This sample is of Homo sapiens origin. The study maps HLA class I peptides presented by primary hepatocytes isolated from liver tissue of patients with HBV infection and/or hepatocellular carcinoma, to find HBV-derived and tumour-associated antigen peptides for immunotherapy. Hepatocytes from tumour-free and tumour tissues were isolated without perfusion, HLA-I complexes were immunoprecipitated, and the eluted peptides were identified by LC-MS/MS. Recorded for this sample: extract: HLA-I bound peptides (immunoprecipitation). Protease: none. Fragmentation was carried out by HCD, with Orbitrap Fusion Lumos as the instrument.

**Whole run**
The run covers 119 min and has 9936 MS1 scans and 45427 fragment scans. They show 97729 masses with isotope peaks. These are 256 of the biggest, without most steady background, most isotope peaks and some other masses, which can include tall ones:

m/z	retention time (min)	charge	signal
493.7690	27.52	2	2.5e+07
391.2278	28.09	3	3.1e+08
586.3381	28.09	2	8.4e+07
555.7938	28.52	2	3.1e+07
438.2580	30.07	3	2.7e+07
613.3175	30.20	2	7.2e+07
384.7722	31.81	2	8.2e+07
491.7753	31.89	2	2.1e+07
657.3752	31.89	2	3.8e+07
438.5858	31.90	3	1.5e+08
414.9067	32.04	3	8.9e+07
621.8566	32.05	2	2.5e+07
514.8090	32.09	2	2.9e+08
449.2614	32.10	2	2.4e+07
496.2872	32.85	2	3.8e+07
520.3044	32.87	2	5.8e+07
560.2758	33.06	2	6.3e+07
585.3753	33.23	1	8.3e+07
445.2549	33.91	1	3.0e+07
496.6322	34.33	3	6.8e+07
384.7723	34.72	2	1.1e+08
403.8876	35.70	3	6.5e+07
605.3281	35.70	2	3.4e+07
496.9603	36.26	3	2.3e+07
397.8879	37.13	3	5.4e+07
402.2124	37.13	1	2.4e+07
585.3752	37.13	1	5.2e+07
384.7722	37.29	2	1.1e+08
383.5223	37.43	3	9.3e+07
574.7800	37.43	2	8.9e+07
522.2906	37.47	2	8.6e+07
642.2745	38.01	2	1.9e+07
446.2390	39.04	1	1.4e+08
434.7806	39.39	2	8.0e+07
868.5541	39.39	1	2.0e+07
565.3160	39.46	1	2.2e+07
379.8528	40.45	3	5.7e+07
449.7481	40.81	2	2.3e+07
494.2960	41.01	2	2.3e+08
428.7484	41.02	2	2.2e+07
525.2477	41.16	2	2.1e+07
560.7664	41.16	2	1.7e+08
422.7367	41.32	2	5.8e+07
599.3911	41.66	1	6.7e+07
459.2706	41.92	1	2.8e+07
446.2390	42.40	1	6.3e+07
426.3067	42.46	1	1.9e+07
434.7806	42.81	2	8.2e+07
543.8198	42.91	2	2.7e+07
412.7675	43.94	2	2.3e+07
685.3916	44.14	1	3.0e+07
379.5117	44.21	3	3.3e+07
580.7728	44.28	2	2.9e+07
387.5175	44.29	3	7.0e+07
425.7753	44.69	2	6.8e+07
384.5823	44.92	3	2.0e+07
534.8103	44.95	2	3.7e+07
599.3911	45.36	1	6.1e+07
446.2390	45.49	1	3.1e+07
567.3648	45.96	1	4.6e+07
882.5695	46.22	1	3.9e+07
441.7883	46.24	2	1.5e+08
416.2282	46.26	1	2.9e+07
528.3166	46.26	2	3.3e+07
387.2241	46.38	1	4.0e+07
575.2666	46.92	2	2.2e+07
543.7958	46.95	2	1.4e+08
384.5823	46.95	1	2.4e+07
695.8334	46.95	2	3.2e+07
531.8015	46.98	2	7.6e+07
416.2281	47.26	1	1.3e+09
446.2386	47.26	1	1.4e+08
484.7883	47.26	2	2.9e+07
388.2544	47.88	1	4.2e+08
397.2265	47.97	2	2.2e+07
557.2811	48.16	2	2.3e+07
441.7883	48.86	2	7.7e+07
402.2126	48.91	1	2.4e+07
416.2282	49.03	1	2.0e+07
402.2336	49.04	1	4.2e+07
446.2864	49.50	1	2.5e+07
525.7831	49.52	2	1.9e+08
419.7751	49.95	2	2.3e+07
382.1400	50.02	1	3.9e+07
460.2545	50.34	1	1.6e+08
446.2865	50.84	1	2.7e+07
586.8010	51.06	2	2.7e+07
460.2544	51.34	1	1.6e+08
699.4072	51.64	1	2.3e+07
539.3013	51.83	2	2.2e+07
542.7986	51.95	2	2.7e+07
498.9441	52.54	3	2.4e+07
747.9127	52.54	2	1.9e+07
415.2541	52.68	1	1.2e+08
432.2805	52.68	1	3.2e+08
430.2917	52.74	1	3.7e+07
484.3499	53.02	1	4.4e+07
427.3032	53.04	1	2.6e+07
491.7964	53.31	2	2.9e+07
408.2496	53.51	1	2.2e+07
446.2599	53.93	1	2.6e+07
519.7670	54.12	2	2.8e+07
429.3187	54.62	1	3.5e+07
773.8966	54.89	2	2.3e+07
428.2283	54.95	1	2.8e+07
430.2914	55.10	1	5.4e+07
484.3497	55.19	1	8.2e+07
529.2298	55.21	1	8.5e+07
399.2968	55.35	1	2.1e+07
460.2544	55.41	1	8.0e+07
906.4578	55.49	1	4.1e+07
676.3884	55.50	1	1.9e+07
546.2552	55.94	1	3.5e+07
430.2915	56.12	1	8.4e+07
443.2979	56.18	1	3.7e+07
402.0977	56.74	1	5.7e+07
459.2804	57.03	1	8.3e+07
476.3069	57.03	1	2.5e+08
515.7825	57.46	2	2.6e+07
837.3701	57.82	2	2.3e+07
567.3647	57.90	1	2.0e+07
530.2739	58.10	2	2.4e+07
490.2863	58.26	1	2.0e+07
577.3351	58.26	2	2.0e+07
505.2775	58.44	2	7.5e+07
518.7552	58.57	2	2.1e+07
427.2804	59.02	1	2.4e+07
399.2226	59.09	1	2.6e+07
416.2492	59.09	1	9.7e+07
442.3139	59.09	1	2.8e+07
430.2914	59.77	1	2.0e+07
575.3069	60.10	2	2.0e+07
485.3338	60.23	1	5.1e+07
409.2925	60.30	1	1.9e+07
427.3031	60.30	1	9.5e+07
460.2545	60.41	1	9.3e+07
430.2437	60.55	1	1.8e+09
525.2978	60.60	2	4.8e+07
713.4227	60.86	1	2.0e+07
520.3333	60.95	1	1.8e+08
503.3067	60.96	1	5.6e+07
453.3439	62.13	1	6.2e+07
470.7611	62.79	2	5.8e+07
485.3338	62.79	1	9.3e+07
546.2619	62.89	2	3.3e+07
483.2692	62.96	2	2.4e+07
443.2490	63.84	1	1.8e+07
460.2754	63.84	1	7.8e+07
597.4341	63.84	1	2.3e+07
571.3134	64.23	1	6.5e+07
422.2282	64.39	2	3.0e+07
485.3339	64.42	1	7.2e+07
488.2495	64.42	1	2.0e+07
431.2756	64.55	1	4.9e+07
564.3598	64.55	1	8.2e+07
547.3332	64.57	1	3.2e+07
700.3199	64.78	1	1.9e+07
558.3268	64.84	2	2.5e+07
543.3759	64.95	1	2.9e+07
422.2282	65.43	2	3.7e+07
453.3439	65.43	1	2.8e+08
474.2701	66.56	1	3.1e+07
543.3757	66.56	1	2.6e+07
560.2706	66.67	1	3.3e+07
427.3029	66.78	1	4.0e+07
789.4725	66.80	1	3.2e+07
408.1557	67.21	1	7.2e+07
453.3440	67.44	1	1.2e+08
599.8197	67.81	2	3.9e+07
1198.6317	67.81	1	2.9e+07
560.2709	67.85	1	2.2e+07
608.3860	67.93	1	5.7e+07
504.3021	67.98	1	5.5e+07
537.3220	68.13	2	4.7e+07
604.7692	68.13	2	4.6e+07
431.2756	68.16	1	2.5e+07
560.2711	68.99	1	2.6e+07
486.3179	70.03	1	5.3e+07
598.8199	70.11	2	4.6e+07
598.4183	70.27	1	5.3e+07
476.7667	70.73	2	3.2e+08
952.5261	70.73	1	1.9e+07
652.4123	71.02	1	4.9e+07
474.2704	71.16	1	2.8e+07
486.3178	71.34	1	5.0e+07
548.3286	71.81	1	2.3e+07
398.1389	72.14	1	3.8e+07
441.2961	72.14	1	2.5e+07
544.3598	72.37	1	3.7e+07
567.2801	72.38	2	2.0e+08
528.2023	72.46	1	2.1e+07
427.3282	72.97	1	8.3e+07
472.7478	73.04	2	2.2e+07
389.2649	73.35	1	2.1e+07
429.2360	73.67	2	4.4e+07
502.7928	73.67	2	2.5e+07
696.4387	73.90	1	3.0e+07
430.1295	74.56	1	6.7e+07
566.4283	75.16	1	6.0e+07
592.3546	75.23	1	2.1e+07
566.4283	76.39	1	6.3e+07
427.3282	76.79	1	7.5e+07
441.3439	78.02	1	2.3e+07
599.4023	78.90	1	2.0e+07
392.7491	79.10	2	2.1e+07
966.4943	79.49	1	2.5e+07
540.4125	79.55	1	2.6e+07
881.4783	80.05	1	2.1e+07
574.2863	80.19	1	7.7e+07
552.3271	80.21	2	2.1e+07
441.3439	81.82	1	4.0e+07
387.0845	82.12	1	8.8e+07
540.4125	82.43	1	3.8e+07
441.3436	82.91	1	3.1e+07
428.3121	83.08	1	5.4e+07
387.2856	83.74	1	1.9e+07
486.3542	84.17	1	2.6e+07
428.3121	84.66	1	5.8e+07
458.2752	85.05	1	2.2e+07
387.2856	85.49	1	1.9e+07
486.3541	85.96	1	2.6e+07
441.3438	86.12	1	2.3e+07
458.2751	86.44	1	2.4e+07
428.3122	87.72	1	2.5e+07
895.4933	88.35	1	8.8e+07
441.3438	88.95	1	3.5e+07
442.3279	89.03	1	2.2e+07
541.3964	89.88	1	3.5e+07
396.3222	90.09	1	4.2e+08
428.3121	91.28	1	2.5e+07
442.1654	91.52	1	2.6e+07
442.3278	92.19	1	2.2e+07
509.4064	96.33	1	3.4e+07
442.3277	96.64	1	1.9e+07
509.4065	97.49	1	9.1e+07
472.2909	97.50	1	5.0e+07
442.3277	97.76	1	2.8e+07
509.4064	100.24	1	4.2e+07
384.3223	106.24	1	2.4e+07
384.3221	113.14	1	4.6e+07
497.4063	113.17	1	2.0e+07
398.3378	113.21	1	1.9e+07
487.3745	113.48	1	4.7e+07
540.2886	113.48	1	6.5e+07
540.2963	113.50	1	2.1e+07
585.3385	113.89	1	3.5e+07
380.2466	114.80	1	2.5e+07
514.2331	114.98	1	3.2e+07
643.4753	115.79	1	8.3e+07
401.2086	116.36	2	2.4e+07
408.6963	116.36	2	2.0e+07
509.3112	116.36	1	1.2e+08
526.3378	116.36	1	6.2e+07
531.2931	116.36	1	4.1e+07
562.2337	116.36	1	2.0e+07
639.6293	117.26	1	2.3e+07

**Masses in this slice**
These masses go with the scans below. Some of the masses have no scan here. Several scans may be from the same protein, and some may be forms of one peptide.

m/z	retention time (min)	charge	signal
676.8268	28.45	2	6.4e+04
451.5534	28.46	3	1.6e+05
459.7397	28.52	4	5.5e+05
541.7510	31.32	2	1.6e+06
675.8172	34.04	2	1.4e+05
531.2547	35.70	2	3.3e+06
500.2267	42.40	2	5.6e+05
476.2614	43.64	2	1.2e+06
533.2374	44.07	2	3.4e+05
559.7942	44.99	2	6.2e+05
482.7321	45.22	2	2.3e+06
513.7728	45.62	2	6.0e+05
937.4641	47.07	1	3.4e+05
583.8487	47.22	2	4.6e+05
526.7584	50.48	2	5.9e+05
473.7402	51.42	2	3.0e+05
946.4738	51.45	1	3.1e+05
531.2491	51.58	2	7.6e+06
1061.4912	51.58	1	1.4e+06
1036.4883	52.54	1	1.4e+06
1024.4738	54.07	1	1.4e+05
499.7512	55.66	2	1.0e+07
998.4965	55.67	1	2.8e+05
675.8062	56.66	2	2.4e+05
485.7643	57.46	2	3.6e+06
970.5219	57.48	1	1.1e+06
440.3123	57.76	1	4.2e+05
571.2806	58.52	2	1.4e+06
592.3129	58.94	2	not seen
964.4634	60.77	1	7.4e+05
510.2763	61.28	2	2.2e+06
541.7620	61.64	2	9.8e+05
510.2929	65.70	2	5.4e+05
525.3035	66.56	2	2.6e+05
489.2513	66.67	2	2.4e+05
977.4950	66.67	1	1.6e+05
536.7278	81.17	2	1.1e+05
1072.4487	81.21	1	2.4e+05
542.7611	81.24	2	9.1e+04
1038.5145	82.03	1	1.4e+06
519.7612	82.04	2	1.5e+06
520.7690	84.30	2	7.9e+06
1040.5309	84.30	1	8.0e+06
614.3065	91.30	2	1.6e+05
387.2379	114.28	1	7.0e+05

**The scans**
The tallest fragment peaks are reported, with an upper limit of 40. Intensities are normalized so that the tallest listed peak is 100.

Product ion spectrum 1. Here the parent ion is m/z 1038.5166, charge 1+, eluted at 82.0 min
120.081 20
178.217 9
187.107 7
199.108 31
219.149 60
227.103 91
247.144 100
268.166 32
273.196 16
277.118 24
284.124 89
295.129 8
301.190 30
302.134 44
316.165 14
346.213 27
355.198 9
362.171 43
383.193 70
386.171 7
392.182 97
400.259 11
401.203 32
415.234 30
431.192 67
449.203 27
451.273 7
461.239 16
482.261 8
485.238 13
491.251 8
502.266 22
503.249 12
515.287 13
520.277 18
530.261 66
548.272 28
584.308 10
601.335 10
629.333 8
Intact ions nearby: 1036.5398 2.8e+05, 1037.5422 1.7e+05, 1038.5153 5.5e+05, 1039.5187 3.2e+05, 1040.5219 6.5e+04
Ions assigned:
  295.129 y2 +EF
  392.182 y3 +P
  491.251 y4 +V
  247.144 b2 +VF
  346.213 b3 +V
  461.239 b4 +D
  548.272 b5 +S
  277.118 y2-H2O
  530.261 b5-H2O
  629.333 b6-H2O
  219.149 a2
  520.277 a5
  284.124 internal VDS-H2O
  302.134 internal VDS
  362.171 internal FVD
  401.203 internal VDSV
  449.203 internal FVDS
  120.081 immonium F
Rank 1: VFVDSVPEF
Conf.: 99%

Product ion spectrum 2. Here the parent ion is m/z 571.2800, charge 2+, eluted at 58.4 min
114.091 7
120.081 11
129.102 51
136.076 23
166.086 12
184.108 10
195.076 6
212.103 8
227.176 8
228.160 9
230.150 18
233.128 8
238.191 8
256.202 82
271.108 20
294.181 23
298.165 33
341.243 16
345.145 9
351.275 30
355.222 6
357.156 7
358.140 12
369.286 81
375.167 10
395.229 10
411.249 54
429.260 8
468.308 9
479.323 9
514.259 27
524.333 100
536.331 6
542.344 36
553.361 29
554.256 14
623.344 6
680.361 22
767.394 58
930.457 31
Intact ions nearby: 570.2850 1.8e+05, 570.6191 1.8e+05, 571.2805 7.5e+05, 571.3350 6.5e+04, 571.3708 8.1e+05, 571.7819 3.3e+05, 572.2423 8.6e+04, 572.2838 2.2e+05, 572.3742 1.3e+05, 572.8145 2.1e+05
Ions assigned:
  166.086 y1 +F
  294.181 y2 +K
  395.229 y3 +T
  623.344 y5 +DL
  680.361 y6 +G
  767.394 y7 +S
  930.457 y8 +Y
  514.259 y9++ +P
  212.103 b2 +NP
  375.167 b3 +Y
  195.076 b2-NH3
  357.156 b3-H2O
  358.140 b3-NH3
  184.108 a2
  120.081 immonium F
  136.076 immonium Y
Rank 1: NPYSGDLTKF
Conf.: 99%

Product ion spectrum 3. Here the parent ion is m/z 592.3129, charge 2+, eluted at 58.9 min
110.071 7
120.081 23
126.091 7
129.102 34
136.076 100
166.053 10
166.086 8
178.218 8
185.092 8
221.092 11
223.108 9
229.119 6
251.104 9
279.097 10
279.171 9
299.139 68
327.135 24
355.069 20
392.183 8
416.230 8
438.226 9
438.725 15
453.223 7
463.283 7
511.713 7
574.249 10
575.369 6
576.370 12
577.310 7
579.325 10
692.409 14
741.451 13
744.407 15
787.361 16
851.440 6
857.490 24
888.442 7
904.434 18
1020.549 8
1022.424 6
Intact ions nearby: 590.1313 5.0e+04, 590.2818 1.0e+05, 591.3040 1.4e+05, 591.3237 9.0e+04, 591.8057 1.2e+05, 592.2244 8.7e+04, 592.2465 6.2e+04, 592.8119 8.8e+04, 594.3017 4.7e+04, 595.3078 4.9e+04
Ions assigned:
  166.086 y1 +F
  279.171 y2 +L
  416.230 y3 +H
  744.407 y6 +AEK
  857.490 y7 +L
  1020.549 y8 +Y
  327.135 b2 +YY
  299.139 a2
  110.071 immonium H
  120.081 immonium F
  136.076 immonium Y
Rank 1: YYLAEKHLF
Conf.: 99%

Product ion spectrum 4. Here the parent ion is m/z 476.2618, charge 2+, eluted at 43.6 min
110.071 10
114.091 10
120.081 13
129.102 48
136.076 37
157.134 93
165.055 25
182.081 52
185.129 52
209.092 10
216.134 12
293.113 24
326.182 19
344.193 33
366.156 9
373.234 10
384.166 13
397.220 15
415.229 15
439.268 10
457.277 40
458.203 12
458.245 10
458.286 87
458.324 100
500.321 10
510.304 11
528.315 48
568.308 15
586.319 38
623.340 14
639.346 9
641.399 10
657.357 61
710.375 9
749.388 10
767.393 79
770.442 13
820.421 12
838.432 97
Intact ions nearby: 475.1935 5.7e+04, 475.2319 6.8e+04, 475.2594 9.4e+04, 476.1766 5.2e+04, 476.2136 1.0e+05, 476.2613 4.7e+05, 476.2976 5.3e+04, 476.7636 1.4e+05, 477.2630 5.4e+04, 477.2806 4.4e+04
Ions assigned:
  182.081 y1 +Y
  623.340 y5
  710.375 y6 +S
  767.393 y7 +G
  838.432 y8 +A
  185.129 b2 +IA
  457.277 b5 +GSK
  528.315 b6 +A
  641.399 b7 +L
  770.442 b8 +E
  293.113 y2-H2O
  749.388 y7-H2O
  820.421 y8-H2O
  439.268 b5-H2O
  510.304 b6-H2O
  157.134 a2
  500.321 a6
  216.134 internal SK
  344.193 internal AGSK
  136.076 immonium Y
Rank 1: IAGSKALEY
Conf.: 99%

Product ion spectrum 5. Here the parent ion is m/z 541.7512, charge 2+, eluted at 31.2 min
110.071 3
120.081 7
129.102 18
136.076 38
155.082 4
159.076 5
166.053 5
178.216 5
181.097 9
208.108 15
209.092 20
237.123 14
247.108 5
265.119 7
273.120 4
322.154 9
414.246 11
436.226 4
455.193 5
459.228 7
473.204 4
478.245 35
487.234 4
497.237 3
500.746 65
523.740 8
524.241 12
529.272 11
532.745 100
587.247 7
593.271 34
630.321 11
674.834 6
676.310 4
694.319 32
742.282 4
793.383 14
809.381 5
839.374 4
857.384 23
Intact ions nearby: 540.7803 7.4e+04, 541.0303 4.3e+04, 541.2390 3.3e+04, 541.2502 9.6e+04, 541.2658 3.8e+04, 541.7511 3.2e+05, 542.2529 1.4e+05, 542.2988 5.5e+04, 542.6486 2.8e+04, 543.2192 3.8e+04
Ions assigned:
  166.053 y1 +M[Oxidation]
  322.154 y2 +R
  478.245 y4 +GV
  593.271 y5 +D
  694.319 y6 +T
  857.384 y7 +Y
  459.228 b8++
  414.246 y4-CH4SO
  529.272 y5-CH4SO
  630.321 y6-CH4SO
  676.310 y6-H2O
  793.383 y7-CH4SO
  839.374 y7-H2O
  208.108 b2-H2O
  209.092 b2-NH3
  473.204 b4-NH3
  587.247 b5-H2O
  532.745 precursor-H2O++
  237.123 internal YT-CO
  247.108 internal YT-H2O
  265.119 internal YT
  136.076 immonium Y
Rank 1: QPYTDGVRM[Oxidation]
Conf.: 99%

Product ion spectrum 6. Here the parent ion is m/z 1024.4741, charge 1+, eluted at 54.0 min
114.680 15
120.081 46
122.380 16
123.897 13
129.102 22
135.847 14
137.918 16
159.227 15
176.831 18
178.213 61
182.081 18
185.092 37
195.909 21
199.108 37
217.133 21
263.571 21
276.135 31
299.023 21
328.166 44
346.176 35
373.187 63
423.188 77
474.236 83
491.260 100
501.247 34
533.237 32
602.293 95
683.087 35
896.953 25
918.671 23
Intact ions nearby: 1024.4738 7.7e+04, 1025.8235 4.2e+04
Ions assigned:
  182.081 y1 +Y
  423.188 y4 +PSG
  199.108 b2 +TP
  346.176 b3 +F
  474.236 b4 +Q
  602.293 b5 +Q
  533.237 y5-H2O
  373.187 internal PFQ
  501.247 internal PFQQ
  120.081 immonium F
Rank 1: TPFQQPSGY
Conf.: 99%

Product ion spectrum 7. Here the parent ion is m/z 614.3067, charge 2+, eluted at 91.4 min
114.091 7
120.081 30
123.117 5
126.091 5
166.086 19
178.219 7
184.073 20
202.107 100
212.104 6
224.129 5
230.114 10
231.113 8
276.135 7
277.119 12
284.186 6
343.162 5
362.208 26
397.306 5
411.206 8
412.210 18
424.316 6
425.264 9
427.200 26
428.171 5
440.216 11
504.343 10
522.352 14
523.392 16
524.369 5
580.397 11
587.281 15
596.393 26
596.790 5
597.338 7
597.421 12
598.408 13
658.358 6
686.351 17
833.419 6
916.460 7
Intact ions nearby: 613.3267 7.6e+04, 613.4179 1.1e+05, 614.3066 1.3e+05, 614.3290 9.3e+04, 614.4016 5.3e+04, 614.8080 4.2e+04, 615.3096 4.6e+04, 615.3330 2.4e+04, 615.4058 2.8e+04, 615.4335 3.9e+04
Ions assigned:
  166.086 y1 +F
  587.281 b5
  686.351 b6 +V
  833.419 b7 +F
  276.135 y2-H2O
  277.119 y2-NH3
  916.460 b8-H2O
  658.358 a6
  120.081 immonium F
Rank 1: FPVNEVFTQF
Conf.: 90%

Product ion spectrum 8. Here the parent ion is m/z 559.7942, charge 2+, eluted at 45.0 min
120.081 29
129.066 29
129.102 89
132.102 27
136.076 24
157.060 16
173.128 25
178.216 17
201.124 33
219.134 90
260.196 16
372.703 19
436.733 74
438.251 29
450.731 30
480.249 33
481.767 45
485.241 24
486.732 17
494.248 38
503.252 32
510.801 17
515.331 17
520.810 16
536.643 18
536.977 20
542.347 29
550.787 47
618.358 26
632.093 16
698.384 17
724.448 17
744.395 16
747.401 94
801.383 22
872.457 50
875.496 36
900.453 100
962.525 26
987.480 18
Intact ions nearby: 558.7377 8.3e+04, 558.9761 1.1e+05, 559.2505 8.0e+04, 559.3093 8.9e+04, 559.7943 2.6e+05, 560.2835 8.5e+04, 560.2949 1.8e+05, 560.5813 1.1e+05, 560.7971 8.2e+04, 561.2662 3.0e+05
Ions assigned:
  132.102 y1 +L
  219.134 y2 +S
  618.358 y5 +KRD
  747.401 y6 +E
  875.496 y7 +K
  438.251 y7++
  900.453 b7
  450.731 b7++
  987.480 b8 +S
  494.248 b8++
  201.124 y2-H2O
  485.241 b8-H2O++
  872.457 a7
  550.787 precursor-H2O++
Rank 1: NEKEKRDSL
Conf.: 90%

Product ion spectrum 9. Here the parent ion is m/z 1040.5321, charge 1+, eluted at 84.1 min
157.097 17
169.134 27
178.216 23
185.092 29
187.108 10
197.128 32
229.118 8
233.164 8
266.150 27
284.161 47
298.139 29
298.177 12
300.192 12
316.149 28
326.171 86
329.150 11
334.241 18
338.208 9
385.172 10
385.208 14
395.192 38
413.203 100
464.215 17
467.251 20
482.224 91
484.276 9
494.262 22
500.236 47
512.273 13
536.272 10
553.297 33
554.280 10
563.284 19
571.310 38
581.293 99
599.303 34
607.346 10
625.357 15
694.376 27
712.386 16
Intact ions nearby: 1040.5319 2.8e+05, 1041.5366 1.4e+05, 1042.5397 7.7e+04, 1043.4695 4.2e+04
Ions assigned:
  329.150 y2 +FY
  185.092 b2 +SP
  284.161 b3 +V
  413.203 b4 +E
  500.236 b5 +S
  599.303 b6 +V
  712.386 b7 +L
  395.192 b4-H2O
  482.224 b5-H2O
  581.293 b6-H2O
  694.376 b7-H2O
  157.097 a2
  385.208 a4
  571.310 a6
  169.134 internal PV-CO
  187.108 internal SV
  197.128 internal PV
  229.118 internal VE
  298.139 internal VES-H2O
  300.192 internal SVL
  316.149 internal VES
  326.171 internal PVE
  512.273 internal PVESV
  625.357 internal PVESVL
Rank 1: SPVESVLFY
Conf.: 99%

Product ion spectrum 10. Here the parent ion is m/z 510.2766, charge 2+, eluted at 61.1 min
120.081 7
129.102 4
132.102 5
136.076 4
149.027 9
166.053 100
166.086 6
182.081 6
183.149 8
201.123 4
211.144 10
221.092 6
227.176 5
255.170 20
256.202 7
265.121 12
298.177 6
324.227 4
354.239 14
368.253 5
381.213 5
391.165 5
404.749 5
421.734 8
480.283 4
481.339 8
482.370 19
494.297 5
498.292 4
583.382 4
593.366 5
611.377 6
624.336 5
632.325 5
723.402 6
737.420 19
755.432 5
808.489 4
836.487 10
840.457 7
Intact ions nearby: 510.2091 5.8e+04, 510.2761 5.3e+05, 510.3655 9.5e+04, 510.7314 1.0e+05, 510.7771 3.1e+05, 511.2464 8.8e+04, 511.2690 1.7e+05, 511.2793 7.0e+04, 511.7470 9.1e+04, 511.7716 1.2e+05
Ions assigned:
  166.053 y1 +M[Oxidation]
  265.121 y2 +V
  211.144 b2 +LP
  324.227 b3 +L
  611.377 b6 +STV
  755.432 b8 +GS
  201.123 y2-CH4SO
  391.165 y4-H2O
  632.325 y7-CH4SO
  494.297 b5-H2O
  593.366 b6-H2O
  737.420 b8-H2O
  836.487 b9-H2O
  183.149 a2
  583.382 a6
  298.177 internal PLS
  498.292 internal PLSTV
Rank 1: LPLSTVGSVM[Oxidation]
Conf.: 99%

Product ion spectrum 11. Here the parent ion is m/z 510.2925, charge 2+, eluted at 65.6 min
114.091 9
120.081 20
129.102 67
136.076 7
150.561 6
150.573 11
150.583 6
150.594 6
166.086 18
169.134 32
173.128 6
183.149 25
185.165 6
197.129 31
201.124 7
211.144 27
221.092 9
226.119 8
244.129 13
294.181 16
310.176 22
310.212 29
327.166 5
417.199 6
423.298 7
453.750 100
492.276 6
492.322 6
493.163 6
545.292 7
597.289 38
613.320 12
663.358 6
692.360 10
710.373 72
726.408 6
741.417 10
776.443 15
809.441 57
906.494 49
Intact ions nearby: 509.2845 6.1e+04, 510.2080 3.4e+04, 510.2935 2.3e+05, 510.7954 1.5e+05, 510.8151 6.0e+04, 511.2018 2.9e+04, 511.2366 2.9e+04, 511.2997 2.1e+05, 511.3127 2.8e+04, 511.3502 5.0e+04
Ions assigned:
  166.086 y1 +F
  294.181 y2 +K
  597.289 y5 +STD
  710.373 y6 +L
  809.441 y7 +V
  906.494 y8 +P
  453.750 y8++
  211.144 b2 +LP
  310.212 b3 +V
  423.298 b4 +L
  726.408 b7 +STD
  692.360 y6-H2O
  492.322 b5-H2O
  183.149 a2
  169.134 internal PV-CO
  173.128 internal LS-CO
  197.129 internal PV
  201.124 internal LS
  244.129 internal DK
  417.199 internal LSTD
  613.320 internal PVLSTD
  120.081 immonium F
Rank 1: LPVLSTDKF
Conf.: 99%

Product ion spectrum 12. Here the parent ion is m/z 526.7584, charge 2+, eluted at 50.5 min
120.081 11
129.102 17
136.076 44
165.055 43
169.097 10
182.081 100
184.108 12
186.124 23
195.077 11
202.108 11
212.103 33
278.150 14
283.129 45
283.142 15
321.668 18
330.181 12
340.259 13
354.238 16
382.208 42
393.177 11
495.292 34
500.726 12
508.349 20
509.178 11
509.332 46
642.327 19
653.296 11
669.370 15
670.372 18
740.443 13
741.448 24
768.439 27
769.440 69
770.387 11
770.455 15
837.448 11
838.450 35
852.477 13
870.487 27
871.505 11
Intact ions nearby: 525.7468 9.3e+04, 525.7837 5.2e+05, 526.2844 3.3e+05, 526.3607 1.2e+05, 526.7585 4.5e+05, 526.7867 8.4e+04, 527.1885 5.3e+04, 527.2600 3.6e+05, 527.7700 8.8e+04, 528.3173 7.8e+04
Ions assigned:
  182.081 y1 +Y
  283.129 y2 +T
  212.103 b2 +NP
  283.142 b3 +A
  382.208 b4 +V
  495.292 b5 +I
  642.327 b6 +M[Oxidation]
  770.387 b7 +Q
  393.177 y3-H2O
  653.296 y5-H2O
  195.077 b2-NH3
  184.108 a2
  169.097 internal PA
  136.076 immonium Y
Rank 1: NPAVIM[Oxidation]QTY
Conf.: 99%

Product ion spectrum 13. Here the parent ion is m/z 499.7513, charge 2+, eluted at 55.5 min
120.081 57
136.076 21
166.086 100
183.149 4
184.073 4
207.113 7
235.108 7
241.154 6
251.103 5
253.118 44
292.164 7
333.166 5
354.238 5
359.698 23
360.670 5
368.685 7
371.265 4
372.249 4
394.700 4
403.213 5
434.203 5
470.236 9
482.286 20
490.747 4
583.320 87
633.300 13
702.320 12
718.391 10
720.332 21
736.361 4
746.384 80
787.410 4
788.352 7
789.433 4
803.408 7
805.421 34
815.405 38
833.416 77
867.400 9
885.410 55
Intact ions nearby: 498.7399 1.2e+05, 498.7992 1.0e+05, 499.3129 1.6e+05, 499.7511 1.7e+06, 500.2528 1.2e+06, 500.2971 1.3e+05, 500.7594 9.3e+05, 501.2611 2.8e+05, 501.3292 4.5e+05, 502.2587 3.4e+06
Ions assigned:
  166.086 y1 +F
  253.118 y2 +S
  788.352 y6
  885.410 y7 +P
  583.320 b5
  292.164 b5++
  746.384 b6 +Y
  833.416 b7 +S
  235.108 y2-H2O
  867.400 y7-H2O
  434.203 y7-H2O++
  815.405 b7-H2O
  183.149 a2
  718.391 a6
  805.421 a7
  490.747 precursor-H2O++
  251.103 internal YS
  470.236 internal PRTD
  633.300 internal PRTDY
  720.332 internal PRTDYS
  120.081 immonium F
  136.076 immonium Y
Rank 1: LPRTDYSF
Conf.: 99%

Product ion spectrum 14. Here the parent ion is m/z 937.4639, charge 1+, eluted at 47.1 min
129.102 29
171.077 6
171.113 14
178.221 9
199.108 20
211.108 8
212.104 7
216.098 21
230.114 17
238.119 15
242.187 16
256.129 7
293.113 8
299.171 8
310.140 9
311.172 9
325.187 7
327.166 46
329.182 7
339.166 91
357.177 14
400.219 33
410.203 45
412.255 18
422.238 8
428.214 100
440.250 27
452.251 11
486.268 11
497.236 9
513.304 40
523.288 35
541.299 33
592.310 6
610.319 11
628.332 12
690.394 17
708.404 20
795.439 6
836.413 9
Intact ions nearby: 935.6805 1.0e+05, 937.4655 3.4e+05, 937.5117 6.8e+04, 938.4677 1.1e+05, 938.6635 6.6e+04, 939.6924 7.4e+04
Ions assigned:
  310.140 y2 +QY
  836.413 y8
  199.108 b2 +TP
  357.177 b4 +TG
  428.214 b5 +A
  541.299 b6 +I
  628.332 b7 +S
  339.166 b4-H2O
  410.203 b5-H2O
  523.288 b6-H2O
  610.319 b7-H2O
  171.113 a2
  329.182 a4
  400.219 a5
  513.304 a6
  212.104 internal TGA-H2O
  216.098 internal SQ
  230.114 internal TGA
  238.119 internal PTG-H2O
  256.129 internal PTG
  327.166 internal PTGA
  440.250 internal PTGAI
Rank 1: TPTGAISQY
Conf.: 95%

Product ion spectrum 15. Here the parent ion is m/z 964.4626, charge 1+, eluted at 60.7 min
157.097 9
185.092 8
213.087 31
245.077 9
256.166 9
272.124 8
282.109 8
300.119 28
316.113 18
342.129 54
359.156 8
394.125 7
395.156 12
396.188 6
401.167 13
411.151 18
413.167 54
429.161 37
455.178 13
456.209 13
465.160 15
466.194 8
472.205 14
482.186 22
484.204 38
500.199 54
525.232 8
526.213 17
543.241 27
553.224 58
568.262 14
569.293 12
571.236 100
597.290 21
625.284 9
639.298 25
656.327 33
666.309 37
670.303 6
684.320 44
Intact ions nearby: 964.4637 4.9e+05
Ions assigned:
  185.092 b2 +SP
  300.119 b3 +D
  429.161 b4 +E
  500.199 b5 +A
  571.236 b6 +A
  684.320 b7 +L
  411.151 b4-H2O
  482.186 b5-H2O
  553.224 b6-H2O
  666.309 b7-H2O
  157.097 a2
  272.124 a3
  401.167 a4
  472.205 a5
  543.241 a6
  656.327 a7
  213.087 internal PD
  245.077 internal DE
  256.166 internal AAL
  316.113 internal DEA
  342.129 internal PDE
  413.167 internal PDEA
  484.204 internal PDEAA
  597.290 internal PDEAAL
Rank 1: SPDEAALVY
Conf.: 99%

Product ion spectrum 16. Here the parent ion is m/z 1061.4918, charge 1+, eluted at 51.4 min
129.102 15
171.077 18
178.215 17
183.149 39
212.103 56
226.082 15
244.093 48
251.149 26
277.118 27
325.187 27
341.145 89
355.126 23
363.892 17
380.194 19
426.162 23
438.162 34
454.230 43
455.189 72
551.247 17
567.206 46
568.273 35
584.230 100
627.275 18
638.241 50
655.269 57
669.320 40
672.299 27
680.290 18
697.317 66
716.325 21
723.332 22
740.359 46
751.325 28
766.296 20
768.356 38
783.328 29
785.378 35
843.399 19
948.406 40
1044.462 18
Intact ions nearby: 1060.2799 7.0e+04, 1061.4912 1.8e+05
Ions assigned:
  948.406 y8
  325.187 b3 +IPN
  454.230 b4 +E
  568.273 b5 +N
  697.317 b6 +E
  768.356 b7 +A
  551.247 b5-NH3
  680.290 b6-NH3
  751.325 b7-NH3
  183.149 a2
  669.320 a6
  740.359 a7
  1044.462 precursor-NH3
  341.145 internal PNE
  455.189 internal PNEN
  584.230 internal PNENE
  655.269 internal PNENEA
Rank 1: IPNENEAQF
Conf.: 99%

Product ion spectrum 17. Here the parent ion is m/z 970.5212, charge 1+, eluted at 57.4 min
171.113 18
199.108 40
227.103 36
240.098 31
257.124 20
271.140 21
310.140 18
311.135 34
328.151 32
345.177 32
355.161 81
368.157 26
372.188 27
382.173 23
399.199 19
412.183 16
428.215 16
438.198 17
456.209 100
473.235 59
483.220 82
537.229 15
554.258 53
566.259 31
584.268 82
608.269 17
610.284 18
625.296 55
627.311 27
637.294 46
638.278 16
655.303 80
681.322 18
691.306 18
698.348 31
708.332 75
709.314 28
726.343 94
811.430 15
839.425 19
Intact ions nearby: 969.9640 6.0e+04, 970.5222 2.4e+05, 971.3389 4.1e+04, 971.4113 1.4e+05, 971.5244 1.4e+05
Ions assigned:
  199.108 b2 +TP
  328.151 b3 +E
  456.209 b4 +Q
  584.268 b5 +Q
  655.303 b6 +A
  726.343 b7 +A
  839.425 b8 +I
  438.198 b4-H2O
  566.259 b5-H2O
  637.294 b6-H2O
  638.278 b6-NH3
  708.332 b7-H2O
  709.314 b7-NH3
  171.113 a2
  428.215 a4
  627.311 a6
  698.348 a7
  811.430 a8
  227.103 internal PE
  257.124 internal QQ
  271.140 internal QAA
  355.161 internal PEQ
  399.199 internal QQAA
  483.220 internal PEQQ
  554.258 internal PEQQA
  625.296 internal PEQQAA
Rank 1: TPEQQAAIL
Conf.: 99%

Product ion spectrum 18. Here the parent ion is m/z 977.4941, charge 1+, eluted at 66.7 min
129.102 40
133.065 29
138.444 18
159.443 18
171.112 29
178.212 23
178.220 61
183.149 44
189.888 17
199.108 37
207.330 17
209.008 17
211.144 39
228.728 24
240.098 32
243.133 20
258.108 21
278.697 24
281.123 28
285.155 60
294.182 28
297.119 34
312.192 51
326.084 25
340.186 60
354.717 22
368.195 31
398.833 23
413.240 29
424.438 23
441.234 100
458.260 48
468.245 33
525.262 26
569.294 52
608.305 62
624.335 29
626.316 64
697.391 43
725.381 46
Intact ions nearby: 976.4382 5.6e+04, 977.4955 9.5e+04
Ions assigned:
  199.108 b2 +TP
  312.192 b3 +L
  441.234 b4 +E
  569.294 b5 +Q
  626.316 b6 +G
  725.381 b7 +V
  608.305 b6-H2O
  171.112 a2
  413.240 a4
  697.391 a7
  285.155 internal QGV
  340.186 internal PLE
  468.245 internal PLEQ
  624.335 internal PLEQGV
Rank 1: TPLEQGVSF
Conf.: 99%

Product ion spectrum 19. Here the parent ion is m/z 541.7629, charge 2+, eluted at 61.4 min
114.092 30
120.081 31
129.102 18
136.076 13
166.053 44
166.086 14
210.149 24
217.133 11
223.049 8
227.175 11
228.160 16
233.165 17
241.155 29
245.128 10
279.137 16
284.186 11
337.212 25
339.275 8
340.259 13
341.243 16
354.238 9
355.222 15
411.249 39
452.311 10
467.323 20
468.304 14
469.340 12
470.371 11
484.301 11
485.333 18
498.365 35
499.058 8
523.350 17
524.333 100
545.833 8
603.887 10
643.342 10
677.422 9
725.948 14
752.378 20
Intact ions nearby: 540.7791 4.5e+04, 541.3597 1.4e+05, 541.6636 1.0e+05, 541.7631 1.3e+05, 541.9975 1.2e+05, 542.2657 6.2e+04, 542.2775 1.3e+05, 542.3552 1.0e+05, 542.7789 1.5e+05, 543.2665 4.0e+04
Ions assigned:
  166.053 y1 +M[Oxidation]
  279.137 y2 +I
  233.165 a2
  120.081 immonium F
Rank 1: IFNESVNIM[Oxidation]
Conf.: 80%
Not ruled out: IFQAENTIM[Oxidation] (10%)

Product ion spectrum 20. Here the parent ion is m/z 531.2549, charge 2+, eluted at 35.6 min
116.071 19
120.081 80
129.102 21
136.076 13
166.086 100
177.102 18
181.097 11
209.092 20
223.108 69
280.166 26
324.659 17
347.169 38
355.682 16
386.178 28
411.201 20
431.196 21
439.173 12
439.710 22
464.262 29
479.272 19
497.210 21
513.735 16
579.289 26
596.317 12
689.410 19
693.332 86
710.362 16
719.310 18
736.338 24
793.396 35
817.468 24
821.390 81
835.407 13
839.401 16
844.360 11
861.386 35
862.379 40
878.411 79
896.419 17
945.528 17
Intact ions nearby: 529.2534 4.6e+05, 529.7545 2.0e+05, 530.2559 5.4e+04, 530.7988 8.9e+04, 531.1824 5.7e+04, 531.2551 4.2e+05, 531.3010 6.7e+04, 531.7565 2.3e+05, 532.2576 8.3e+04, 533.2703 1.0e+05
Ions assigned:
  166.086 y1 +F
  223.108 y2 +G
  736.338 y6
  835.407 y7 +V
  839.401 b7
  896.419 b8 +G
  719.310 y6-NH3
  209.092 b2-H2O
  464.262 b4-H2O
  579.289 b5-H2O
  693.332 b6-H2O
  347.169 b6-H2O++
  821.390 b7-H2O
  411.201 b7-H2O++
  878.411 b8-H2O
  439.710 b8-H2O++
  386.178 internal RDN
  710.362 internal PVRDNQ
  120.081 immonium F
Rank 1: EPVRDNQGF
Conf.: 99%

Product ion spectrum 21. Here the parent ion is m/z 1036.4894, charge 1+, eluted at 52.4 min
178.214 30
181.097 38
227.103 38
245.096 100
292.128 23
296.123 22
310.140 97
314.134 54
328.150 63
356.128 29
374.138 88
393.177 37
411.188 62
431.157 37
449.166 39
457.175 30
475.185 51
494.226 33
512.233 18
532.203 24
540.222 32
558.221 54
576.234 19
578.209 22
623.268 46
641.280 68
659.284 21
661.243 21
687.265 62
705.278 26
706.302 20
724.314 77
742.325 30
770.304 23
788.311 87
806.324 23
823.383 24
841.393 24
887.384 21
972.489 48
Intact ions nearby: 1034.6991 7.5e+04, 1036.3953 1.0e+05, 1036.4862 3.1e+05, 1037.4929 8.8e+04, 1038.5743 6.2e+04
Ions assigned:
  245.096 b2 +M[Oxidation]P
  374.138 b3 +E
  475.185 b4 +T
  576.234 b5 +T
  705.278 b6 +E
  806.324 b7 +T
  181.097 b2-CH4SO
  310.140 b3-CH4SO
  411.188 b4-CH4SO
  457.175 b4-H2O
  512.233 b5-CH4SO
  558.221 b5-H2O
  641.280 b6-CH4SO
  687.265 b6-H2O
  742.325 b7-CH4SO
  788.311 b7-H2O
  841.393 b8-CH4SO
  887.384 b8-H2O
  972.489 precursor-CH4SO
  328.150 internal PET
  659.284 internal PETTET
Rank 1: M[Oxidation]PETTETVL
Conf.: 99%

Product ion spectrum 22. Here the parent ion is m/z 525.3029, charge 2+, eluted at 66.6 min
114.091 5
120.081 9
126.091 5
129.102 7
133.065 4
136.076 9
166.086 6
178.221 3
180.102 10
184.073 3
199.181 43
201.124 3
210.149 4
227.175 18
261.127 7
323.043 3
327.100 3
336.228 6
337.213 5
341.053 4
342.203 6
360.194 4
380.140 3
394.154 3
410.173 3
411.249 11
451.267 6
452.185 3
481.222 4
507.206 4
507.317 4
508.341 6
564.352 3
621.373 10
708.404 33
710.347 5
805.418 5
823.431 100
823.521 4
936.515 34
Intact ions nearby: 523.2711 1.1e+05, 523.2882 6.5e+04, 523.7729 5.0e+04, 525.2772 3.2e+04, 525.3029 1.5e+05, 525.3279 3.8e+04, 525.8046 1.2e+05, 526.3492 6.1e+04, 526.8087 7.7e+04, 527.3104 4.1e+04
Ions assigned:
  451.267 y3 +YRI
  564.352 y4 +I
  621.373 y5 +G
  708.404 y6 +S
  823.431 y7 +D
  936.515 y8 +L
  227.175 b2 +IL
  342.203 b3 +D
  114.091 y1-H2O
  805.418 y7-H2O
  199.181 a2
  136.076 immonium Y
Rank 1: ILDSGIYRI
Conf.: 99%

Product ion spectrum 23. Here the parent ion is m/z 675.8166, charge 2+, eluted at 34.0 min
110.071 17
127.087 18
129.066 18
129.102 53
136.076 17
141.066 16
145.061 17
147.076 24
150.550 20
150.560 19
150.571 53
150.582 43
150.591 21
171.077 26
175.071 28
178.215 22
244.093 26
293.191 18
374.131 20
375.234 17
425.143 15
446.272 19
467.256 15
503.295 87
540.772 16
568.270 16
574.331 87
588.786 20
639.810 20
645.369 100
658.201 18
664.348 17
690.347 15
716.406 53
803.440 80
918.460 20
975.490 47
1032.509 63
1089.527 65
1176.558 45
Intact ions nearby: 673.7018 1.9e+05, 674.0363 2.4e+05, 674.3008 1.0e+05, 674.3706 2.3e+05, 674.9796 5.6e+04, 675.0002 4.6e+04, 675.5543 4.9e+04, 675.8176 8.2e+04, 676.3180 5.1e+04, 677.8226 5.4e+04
Ions assigned:
  375.234 y3 +SRL
  446.272 y4 +A
  503.295 y5 +G
  574.331 y6 +A
  645.369 y7 +A
  716.406 y8 +A
  803.440 y9 +S
  918.460 y10 +D
  975.490 y11 +G
  1032.509 y12 +G
  1089.527 y13 +G
  1176.558 y14 +S
  588.786 y14++
  175.071 b2 +SS
  244.093 b3-H2O
  147.076 a2
  129.066 internal AG
  145.061 internal SG
Rank 1: SSSGGGDSAAAGASRL
Conf.: 99%

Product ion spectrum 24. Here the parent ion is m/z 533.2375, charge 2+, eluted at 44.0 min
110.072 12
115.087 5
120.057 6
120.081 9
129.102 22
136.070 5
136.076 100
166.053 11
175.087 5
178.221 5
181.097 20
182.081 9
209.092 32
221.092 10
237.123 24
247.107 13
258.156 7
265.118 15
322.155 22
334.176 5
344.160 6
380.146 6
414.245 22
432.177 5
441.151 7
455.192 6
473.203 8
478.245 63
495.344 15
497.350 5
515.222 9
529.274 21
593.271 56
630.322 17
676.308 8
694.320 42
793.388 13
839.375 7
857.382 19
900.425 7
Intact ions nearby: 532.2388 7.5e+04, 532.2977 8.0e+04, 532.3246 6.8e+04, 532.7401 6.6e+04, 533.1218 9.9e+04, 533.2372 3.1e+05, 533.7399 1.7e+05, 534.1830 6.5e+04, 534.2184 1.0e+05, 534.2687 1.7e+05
Relative to scan 5, the neutral mass is about 17.03 Da lighter. Recurring here: that scan's y1, y2, y4, y5, y6 and y7.
Ions assigned:
  166.053 y1 +M[Oxidation]
  322.155 y2 +R
  478.245 y4 +GV
  593.271 y5 +D
  694.320 y6 +T
  857.382 y7 +Y
  209.092 b2 +[Gln->pyro-Glu]-QP
  473.203 b4 +YT
  900.425 b8
  258.156 y2-CH4SO
  414.245 y4-CH4SO
  529.274 y5-CH4SO
  630.322 y6-CH4SO
  676.308 y6-H2O
  793.388 y7-CH4SO
  839.375 y7-H2O
  455.192 b4-H2O
  181.097 a2
  344.160 a3
  237.123 internal YT-CO
  247.107 internal YT-H2O
  265.118 internal YT
  380.146 internal YTD
  136.076 immonium Y
Rank 1: [Gln->pyro-Glu]-QPYTDGVRM[Oxidation]
Conf.: 99%

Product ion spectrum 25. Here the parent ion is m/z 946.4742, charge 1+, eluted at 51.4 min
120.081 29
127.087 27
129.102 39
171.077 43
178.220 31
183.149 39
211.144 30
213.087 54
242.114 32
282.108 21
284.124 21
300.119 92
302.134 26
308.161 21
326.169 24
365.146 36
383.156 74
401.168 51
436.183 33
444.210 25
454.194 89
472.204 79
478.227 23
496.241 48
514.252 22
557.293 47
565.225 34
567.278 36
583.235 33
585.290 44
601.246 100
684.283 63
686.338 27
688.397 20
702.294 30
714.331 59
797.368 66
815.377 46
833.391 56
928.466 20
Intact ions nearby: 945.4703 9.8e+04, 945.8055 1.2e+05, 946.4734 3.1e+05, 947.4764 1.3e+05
Ions assigned:
  833.391 y8
  211.144 b2 +IP
  326.169 b3 +D
  514.252 b5 +ST
  585.290 b6 +A
  714.331 b7 +E
  815.377 b8 +T
  496.241 b5-H2O
  567.278 b6-H2O
  797.368 b8-H2O
  183.149 a2
  557.293 a6
  686.338 a7
  928.466 precursor-H2O
  282.108 internal PDS-H2O
  284.124 internal TAE-H2O
  300.119 internal PDS
  302.134 internal TAE
  401.168 internal PDST
  472.204 internal PDSTA
  601.246 internal PDSTAE
Rank 1: IPDSTAETL
Conf.: 99%

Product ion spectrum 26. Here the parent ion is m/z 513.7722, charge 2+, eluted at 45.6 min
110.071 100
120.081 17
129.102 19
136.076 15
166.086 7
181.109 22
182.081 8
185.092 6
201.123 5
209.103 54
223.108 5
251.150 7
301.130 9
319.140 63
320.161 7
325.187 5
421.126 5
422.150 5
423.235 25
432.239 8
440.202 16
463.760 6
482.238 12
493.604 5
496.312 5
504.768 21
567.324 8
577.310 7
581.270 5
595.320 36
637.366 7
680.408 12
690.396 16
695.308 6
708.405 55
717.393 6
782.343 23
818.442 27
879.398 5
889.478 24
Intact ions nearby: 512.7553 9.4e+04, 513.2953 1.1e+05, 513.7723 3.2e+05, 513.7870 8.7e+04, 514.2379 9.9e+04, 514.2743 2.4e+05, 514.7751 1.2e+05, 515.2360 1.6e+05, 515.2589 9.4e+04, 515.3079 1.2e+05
Ions assigned:
  182.081 y1 +Y
  319.140 y2 +H
  717.393 y6
  818.442 y7 +T
  889.478 y8 +A
  209.103 b2 +HA
  482.238 b5 +TTA
  595.320 b6 +L
  708.405 b7 +L
  423.235 b8++ +H
  301.130 y2-H2O
  577.310 b6-H2O
  690.396 b7-H2O
  181.109 a2
  567.324 a6
  680.408 a7
  504.768 precursor-H2O++
  251.150 internal LH
  110.071 immonium H
  136.076 immonium Y
Rank 1: HATTALLHY
Conf.: 99%

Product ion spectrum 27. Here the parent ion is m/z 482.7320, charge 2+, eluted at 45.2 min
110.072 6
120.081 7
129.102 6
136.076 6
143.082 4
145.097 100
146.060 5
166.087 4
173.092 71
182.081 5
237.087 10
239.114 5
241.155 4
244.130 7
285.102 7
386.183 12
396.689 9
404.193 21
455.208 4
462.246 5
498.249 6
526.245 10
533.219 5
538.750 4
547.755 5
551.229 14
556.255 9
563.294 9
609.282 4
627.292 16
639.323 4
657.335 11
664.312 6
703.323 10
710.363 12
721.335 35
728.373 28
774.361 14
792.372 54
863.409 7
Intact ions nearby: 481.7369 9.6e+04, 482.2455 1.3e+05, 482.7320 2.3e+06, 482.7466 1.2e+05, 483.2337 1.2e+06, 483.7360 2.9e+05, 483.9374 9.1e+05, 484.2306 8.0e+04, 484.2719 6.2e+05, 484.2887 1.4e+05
Ions assigned:
  166.087 y1 +F
  404.193 y3 +HT
  551.229 y4 +M[Oxidation]
  664.312 y5 +L
  721.335 y6 +G
  792.372 y7 +A
  396.689 y7++
  863.409 y8 +A
  173.092 b2 +TA
  244.130 b3 +A
  386.183 y3-H2O
  533.219 y4-H2O
  657.335 y6-CH4SO
  703.323 y6-H2O
  728.373 y7-CH4SO
  774.361 y7-H2O
  145.097 a2
  143.082 internal AA
  239.114 internal HT
  285.102 internal M[Oxidation]H
  455.208 internal GLM[Oxidation]H
  110.072 immonium H
  120.081 immonium F
Rank 1: TAAGLM[Oxidation]HTF
Conf.: 99%

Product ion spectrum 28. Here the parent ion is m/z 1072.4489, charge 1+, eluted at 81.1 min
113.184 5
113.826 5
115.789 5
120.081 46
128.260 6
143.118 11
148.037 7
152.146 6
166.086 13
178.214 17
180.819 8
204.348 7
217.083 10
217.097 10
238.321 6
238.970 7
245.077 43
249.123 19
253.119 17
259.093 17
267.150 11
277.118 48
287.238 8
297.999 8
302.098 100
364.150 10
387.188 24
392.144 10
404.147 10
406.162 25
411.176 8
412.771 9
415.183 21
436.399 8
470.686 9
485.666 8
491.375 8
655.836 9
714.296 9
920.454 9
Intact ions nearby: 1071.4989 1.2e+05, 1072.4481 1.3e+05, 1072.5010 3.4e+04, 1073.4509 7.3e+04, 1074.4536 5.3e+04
Ions assigned:
  166.086 y1 +F
  253.119 y2 +S
  245.077 b2 +DE
  302.098 b3 +G
  415.183 b4 +I
  364.150 y3-H2O
  217.083 a2
  387.188 a4
  249.123 internal FE-CO
  259.093 internal EE
  277.118 internal FE
  406.162 internal FEE
  120.081 immonium F
Rank 1: DEGIFEESF
Conf.: 99%

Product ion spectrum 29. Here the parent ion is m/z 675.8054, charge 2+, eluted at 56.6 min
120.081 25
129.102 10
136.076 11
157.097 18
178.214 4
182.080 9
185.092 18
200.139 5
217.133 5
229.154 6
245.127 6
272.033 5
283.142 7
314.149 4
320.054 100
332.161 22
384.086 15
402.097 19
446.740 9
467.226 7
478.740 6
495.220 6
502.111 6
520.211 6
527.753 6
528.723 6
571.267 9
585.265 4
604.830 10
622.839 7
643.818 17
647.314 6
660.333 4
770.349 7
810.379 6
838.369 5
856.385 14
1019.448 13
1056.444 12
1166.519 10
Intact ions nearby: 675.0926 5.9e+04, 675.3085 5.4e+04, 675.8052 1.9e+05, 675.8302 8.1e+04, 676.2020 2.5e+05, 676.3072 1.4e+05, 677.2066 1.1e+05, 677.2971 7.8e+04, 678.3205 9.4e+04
Ions assigned:
  182.080 y1 +Y
  856.385 y7
  1019.448 y8 +Y
  1166.519 y9 +F
  185.092 b2 +SP
  332.161 b3 +F
  495.220 b4 +Y
  1056.444 b9
  528.723 b9++
  585.265 b10++ +L
  838.369 y7-H2O
  314.149 b3-H2O
  520.211 b9-NH3++
  157.097 a2
  467.226 a4
  120.081 immonium F
  136.076 immonium Y
Rank 1: SPFYGDKM[Oxidation]NLY
Conf.: 99%

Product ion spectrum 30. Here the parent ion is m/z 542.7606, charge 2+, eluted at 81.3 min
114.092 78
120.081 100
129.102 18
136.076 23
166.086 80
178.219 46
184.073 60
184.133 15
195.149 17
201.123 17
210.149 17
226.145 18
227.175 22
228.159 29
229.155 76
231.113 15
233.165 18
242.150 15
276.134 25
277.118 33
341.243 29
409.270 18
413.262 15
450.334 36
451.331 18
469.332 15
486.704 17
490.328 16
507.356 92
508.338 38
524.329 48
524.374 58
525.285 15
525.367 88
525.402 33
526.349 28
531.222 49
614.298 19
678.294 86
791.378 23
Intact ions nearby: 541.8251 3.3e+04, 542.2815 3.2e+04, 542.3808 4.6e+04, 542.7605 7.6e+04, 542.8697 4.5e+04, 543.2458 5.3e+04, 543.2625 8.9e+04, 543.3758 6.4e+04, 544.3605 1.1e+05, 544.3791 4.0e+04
Ions assigned:
  166.086 y1 +F
  531.222 b5
  678.294 b6 +F
  791.378 b7 +L
  276.134 y2-H2O
  277.118 y2-NH3
  614.298 b6-CH4SO
  120.081 immonium F
Rank 1: M[Oxidation]PSQAFLQF
Conf.: 99%

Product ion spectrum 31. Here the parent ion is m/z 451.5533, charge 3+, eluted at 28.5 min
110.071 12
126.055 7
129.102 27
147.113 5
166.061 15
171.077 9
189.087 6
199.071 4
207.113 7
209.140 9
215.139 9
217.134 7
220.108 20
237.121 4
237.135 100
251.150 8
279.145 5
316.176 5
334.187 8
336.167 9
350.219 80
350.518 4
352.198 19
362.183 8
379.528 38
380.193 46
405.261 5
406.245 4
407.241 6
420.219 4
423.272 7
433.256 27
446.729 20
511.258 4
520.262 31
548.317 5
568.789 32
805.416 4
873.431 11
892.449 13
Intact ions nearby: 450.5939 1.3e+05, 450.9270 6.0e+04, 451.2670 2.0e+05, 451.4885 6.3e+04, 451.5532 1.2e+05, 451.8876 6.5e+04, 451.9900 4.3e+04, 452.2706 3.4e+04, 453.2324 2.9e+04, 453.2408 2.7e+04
Ions assigned:
  420.219 y4
  548.317 y5 +K
  805.416 y7 +EQ
  892.449 y8 +S
  446.729 y8++
  520.262 y9++ +F
  568.789 y10++ +P
  379.528 y10+++
  511.258 y9-H2O++
  199.071 b2-H2O
  189.087 a2
Rank 1: ESPFSEQKRASS
Conf.: 99%

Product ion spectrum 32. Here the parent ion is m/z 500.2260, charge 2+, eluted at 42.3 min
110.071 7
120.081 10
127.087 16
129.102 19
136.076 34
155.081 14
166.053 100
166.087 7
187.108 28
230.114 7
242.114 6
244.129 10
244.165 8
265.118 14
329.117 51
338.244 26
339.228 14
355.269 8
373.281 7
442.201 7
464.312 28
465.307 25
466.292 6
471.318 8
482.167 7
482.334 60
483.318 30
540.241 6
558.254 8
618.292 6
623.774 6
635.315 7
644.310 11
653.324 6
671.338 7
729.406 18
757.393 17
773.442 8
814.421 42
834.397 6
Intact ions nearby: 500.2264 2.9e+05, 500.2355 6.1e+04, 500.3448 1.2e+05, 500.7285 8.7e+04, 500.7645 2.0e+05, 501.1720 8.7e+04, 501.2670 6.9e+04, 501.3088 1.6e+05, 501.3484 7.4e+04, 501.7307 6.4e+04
Ions assigned:
  166.053 y1 +M[Oxidation]
  329.117 y2 +Y
  442.201 y3 +L
  155.081 b2 +GP
  242.114 b3 +S
  558.254 b6 +STQ
  671.338 b7 +L
  834.397 b8 +Y
  265.118 y2-CH4SO
  540.241 b6-H2O
  653.324 b7-H2O
  127.087 a2
  136.076 immonium Y
Rank 1: GPSSTQLYM[Oxidation]
Conf.: 99%

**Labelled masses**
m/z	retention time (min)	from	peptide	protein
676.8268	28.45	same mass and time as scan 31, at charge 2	ESPFSEQKRASS	GLDC
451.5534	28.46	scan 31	ESPFSEQKRASS	GLDC
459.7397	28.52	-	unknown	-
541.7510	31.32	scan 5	QPYTDGVRM[Oxidation]	JUP
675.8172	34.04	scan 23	SSSGGGDSAAAGASRL	GLDC
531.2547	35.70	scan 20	EPVRDNQGF	SLC27A5
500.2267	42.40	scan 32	GPSSTQLYM[Oxidation]	CYFIP1
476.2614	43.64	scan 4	IAGSKALEY	PPFIBP1
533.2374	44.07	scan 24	[Gln->pyro-Glu]-QPYTDGVRM[Oxidation]	JUP
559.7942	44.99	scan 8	NEKEKRDSL	HPS5
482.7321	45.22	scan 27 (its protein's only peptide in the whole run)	TAAGLM[Oxidation]HTF	SEPHS1 (or a close relative) (rests on one peptide)
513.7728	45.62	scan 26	HATTALLHY	MED27
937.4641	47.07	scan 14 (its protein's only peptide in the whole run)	TPTGAISQY	TOGARAM1 (rests on one peptide)
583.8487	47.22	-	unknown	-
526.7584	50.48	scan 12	NPAVIM[Oxidation]QTY	ATM
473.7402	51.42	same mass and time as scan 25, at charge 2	IPDSTAETL	PPFIBP1
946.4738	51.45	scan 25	IPDSTAETL	PPFIBP1
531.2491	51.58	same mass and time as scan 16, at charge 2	IPNENEAQF	AP1B1
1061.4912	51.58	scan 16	IPNENEAQF	AP1B1
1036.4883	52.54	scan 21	M[Oxidation]PETTETVL	HLA-DPA1
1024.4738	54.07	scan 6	TPFQQPSGY	UBAP2L
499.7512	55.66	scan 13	LPRTDYSF	HLA-DPA1
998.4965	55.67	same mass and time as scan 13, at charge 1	LPRTDYSF	HLA-DPA1
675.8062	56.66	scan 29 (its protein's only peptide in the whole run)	SPFYGDKM[Oxidation]NLY	NEK7 (rests on one peptide)
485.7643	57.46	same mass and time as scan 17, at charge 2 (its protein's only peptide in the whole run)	TPEQQAAIL	IRF9 (rests on one peptide)
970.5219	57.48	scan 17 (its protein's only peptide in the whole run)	TPEQQAAIL	IRF9 (rests on one peptide)
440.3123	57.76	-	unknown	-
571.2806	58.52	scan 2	NPYSGDLTKF	UBAP2L
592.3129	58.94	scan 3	YYLAEKHLF	BTK
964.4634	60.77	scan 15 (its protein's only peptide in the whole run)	SPDEAALVY	ATP10A (or a close relative) (rests on one peptide)
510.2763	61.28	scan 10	LPLSTVGSVM[Oxidation]	AP1B1
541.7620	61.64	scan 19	IFNESVNIM[Oxidation] (uncertain)	CYP4F3 (or a close relative), if the peptide is right
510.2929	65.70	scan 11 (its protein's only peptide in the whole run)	LPVLSTDKF	COPS6 (rests on one peptide)
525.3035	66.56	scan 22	ILDSGIYRI	HPS5
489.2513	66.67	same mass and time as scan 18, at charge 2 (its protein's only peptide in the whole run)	TPLEQGVSF	SCAF8 (rests on one peptide)
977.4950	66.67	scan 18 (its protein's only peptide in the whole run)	TPLEQGVSF	SCAF8 (rests on one peptide)
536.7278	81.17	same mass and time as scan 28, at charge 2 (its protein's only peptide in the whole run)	DEGIFEESF	SNX12 (rests on one peptide)
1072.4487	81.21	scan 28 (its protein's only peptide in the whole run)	DEGIFEESF	SNX12 (rests on one peptide)
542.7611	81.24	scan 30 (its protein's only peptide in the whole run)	M[Oxidation]PSQAFLQF	RALGAPA1 (rests on one peptide)
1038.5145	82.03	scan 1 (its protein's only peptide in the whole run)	VFVDSVPEF	INTS9 (rests on one peptide)
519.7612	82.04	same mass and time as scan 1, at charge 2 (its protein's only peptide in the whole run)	VFVDSVPEF	INTS9 (rests on one peptide)
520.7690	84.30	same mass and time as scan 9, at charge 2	SPVESVLFY	JUP
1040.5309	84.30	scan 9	SPVESVLFY	JUP
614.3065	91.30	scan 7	FPVNEVFTQF	ATM
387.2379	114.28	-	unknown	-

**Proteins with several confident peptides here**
- Scans 2 and 6: 2 peptides of Ubiquitin-associated protein 2-like (UBAP2L, Q14157). These scans cover residues 856-865 and 952-960 of its 1087 residues.
- Scans 4 and 25: 2 peptides of Liprin-beta-1 (PPFIBP1, Q86W92). These scans cover residues 20-28 and 74-82 of its 1011 residues.
- Scans 5, 9 and 24: 2 peptides of Junction plakoglobin (JUP, P14923). These scans cover residues 237-245 and 548-556 of its 745 residues.
- Scans 7 and 12: 2 peptides of Serine-protein kinase ATM (ATM, Q13315). These scans cover residues 1068-1077 and 2352-2360 of its 3056 residues.
- Scans 8 and 22: 2 peptides of BLOC-2 complex member HPS5 (HPS5, Q9UPZ3). These scans cover residues 446-454 and 688-696 of its 1129 residues.
- Scans 10 and 16: 2 peptides of AP-1 complex subunit beta-1 (AP1B1, Q10567). These scans cover residues 795-804 and 853-861 of its 949 residues.
- Scans 13 and 21: 2 peptides of HLA class II histocompatibility antigen, DP alpha 1 chain (HLA-DPA1, P20036). These scans cover residues 169-176 and 217-225 of its 260 residues.
- Scans 23 and 31: 2 peptides of Glycine dehydrogenase (decarboxylating), mitochondrial (GLDC, P23378). These scans cover residues 37-52 and 1009-1020 of its 1020 residues.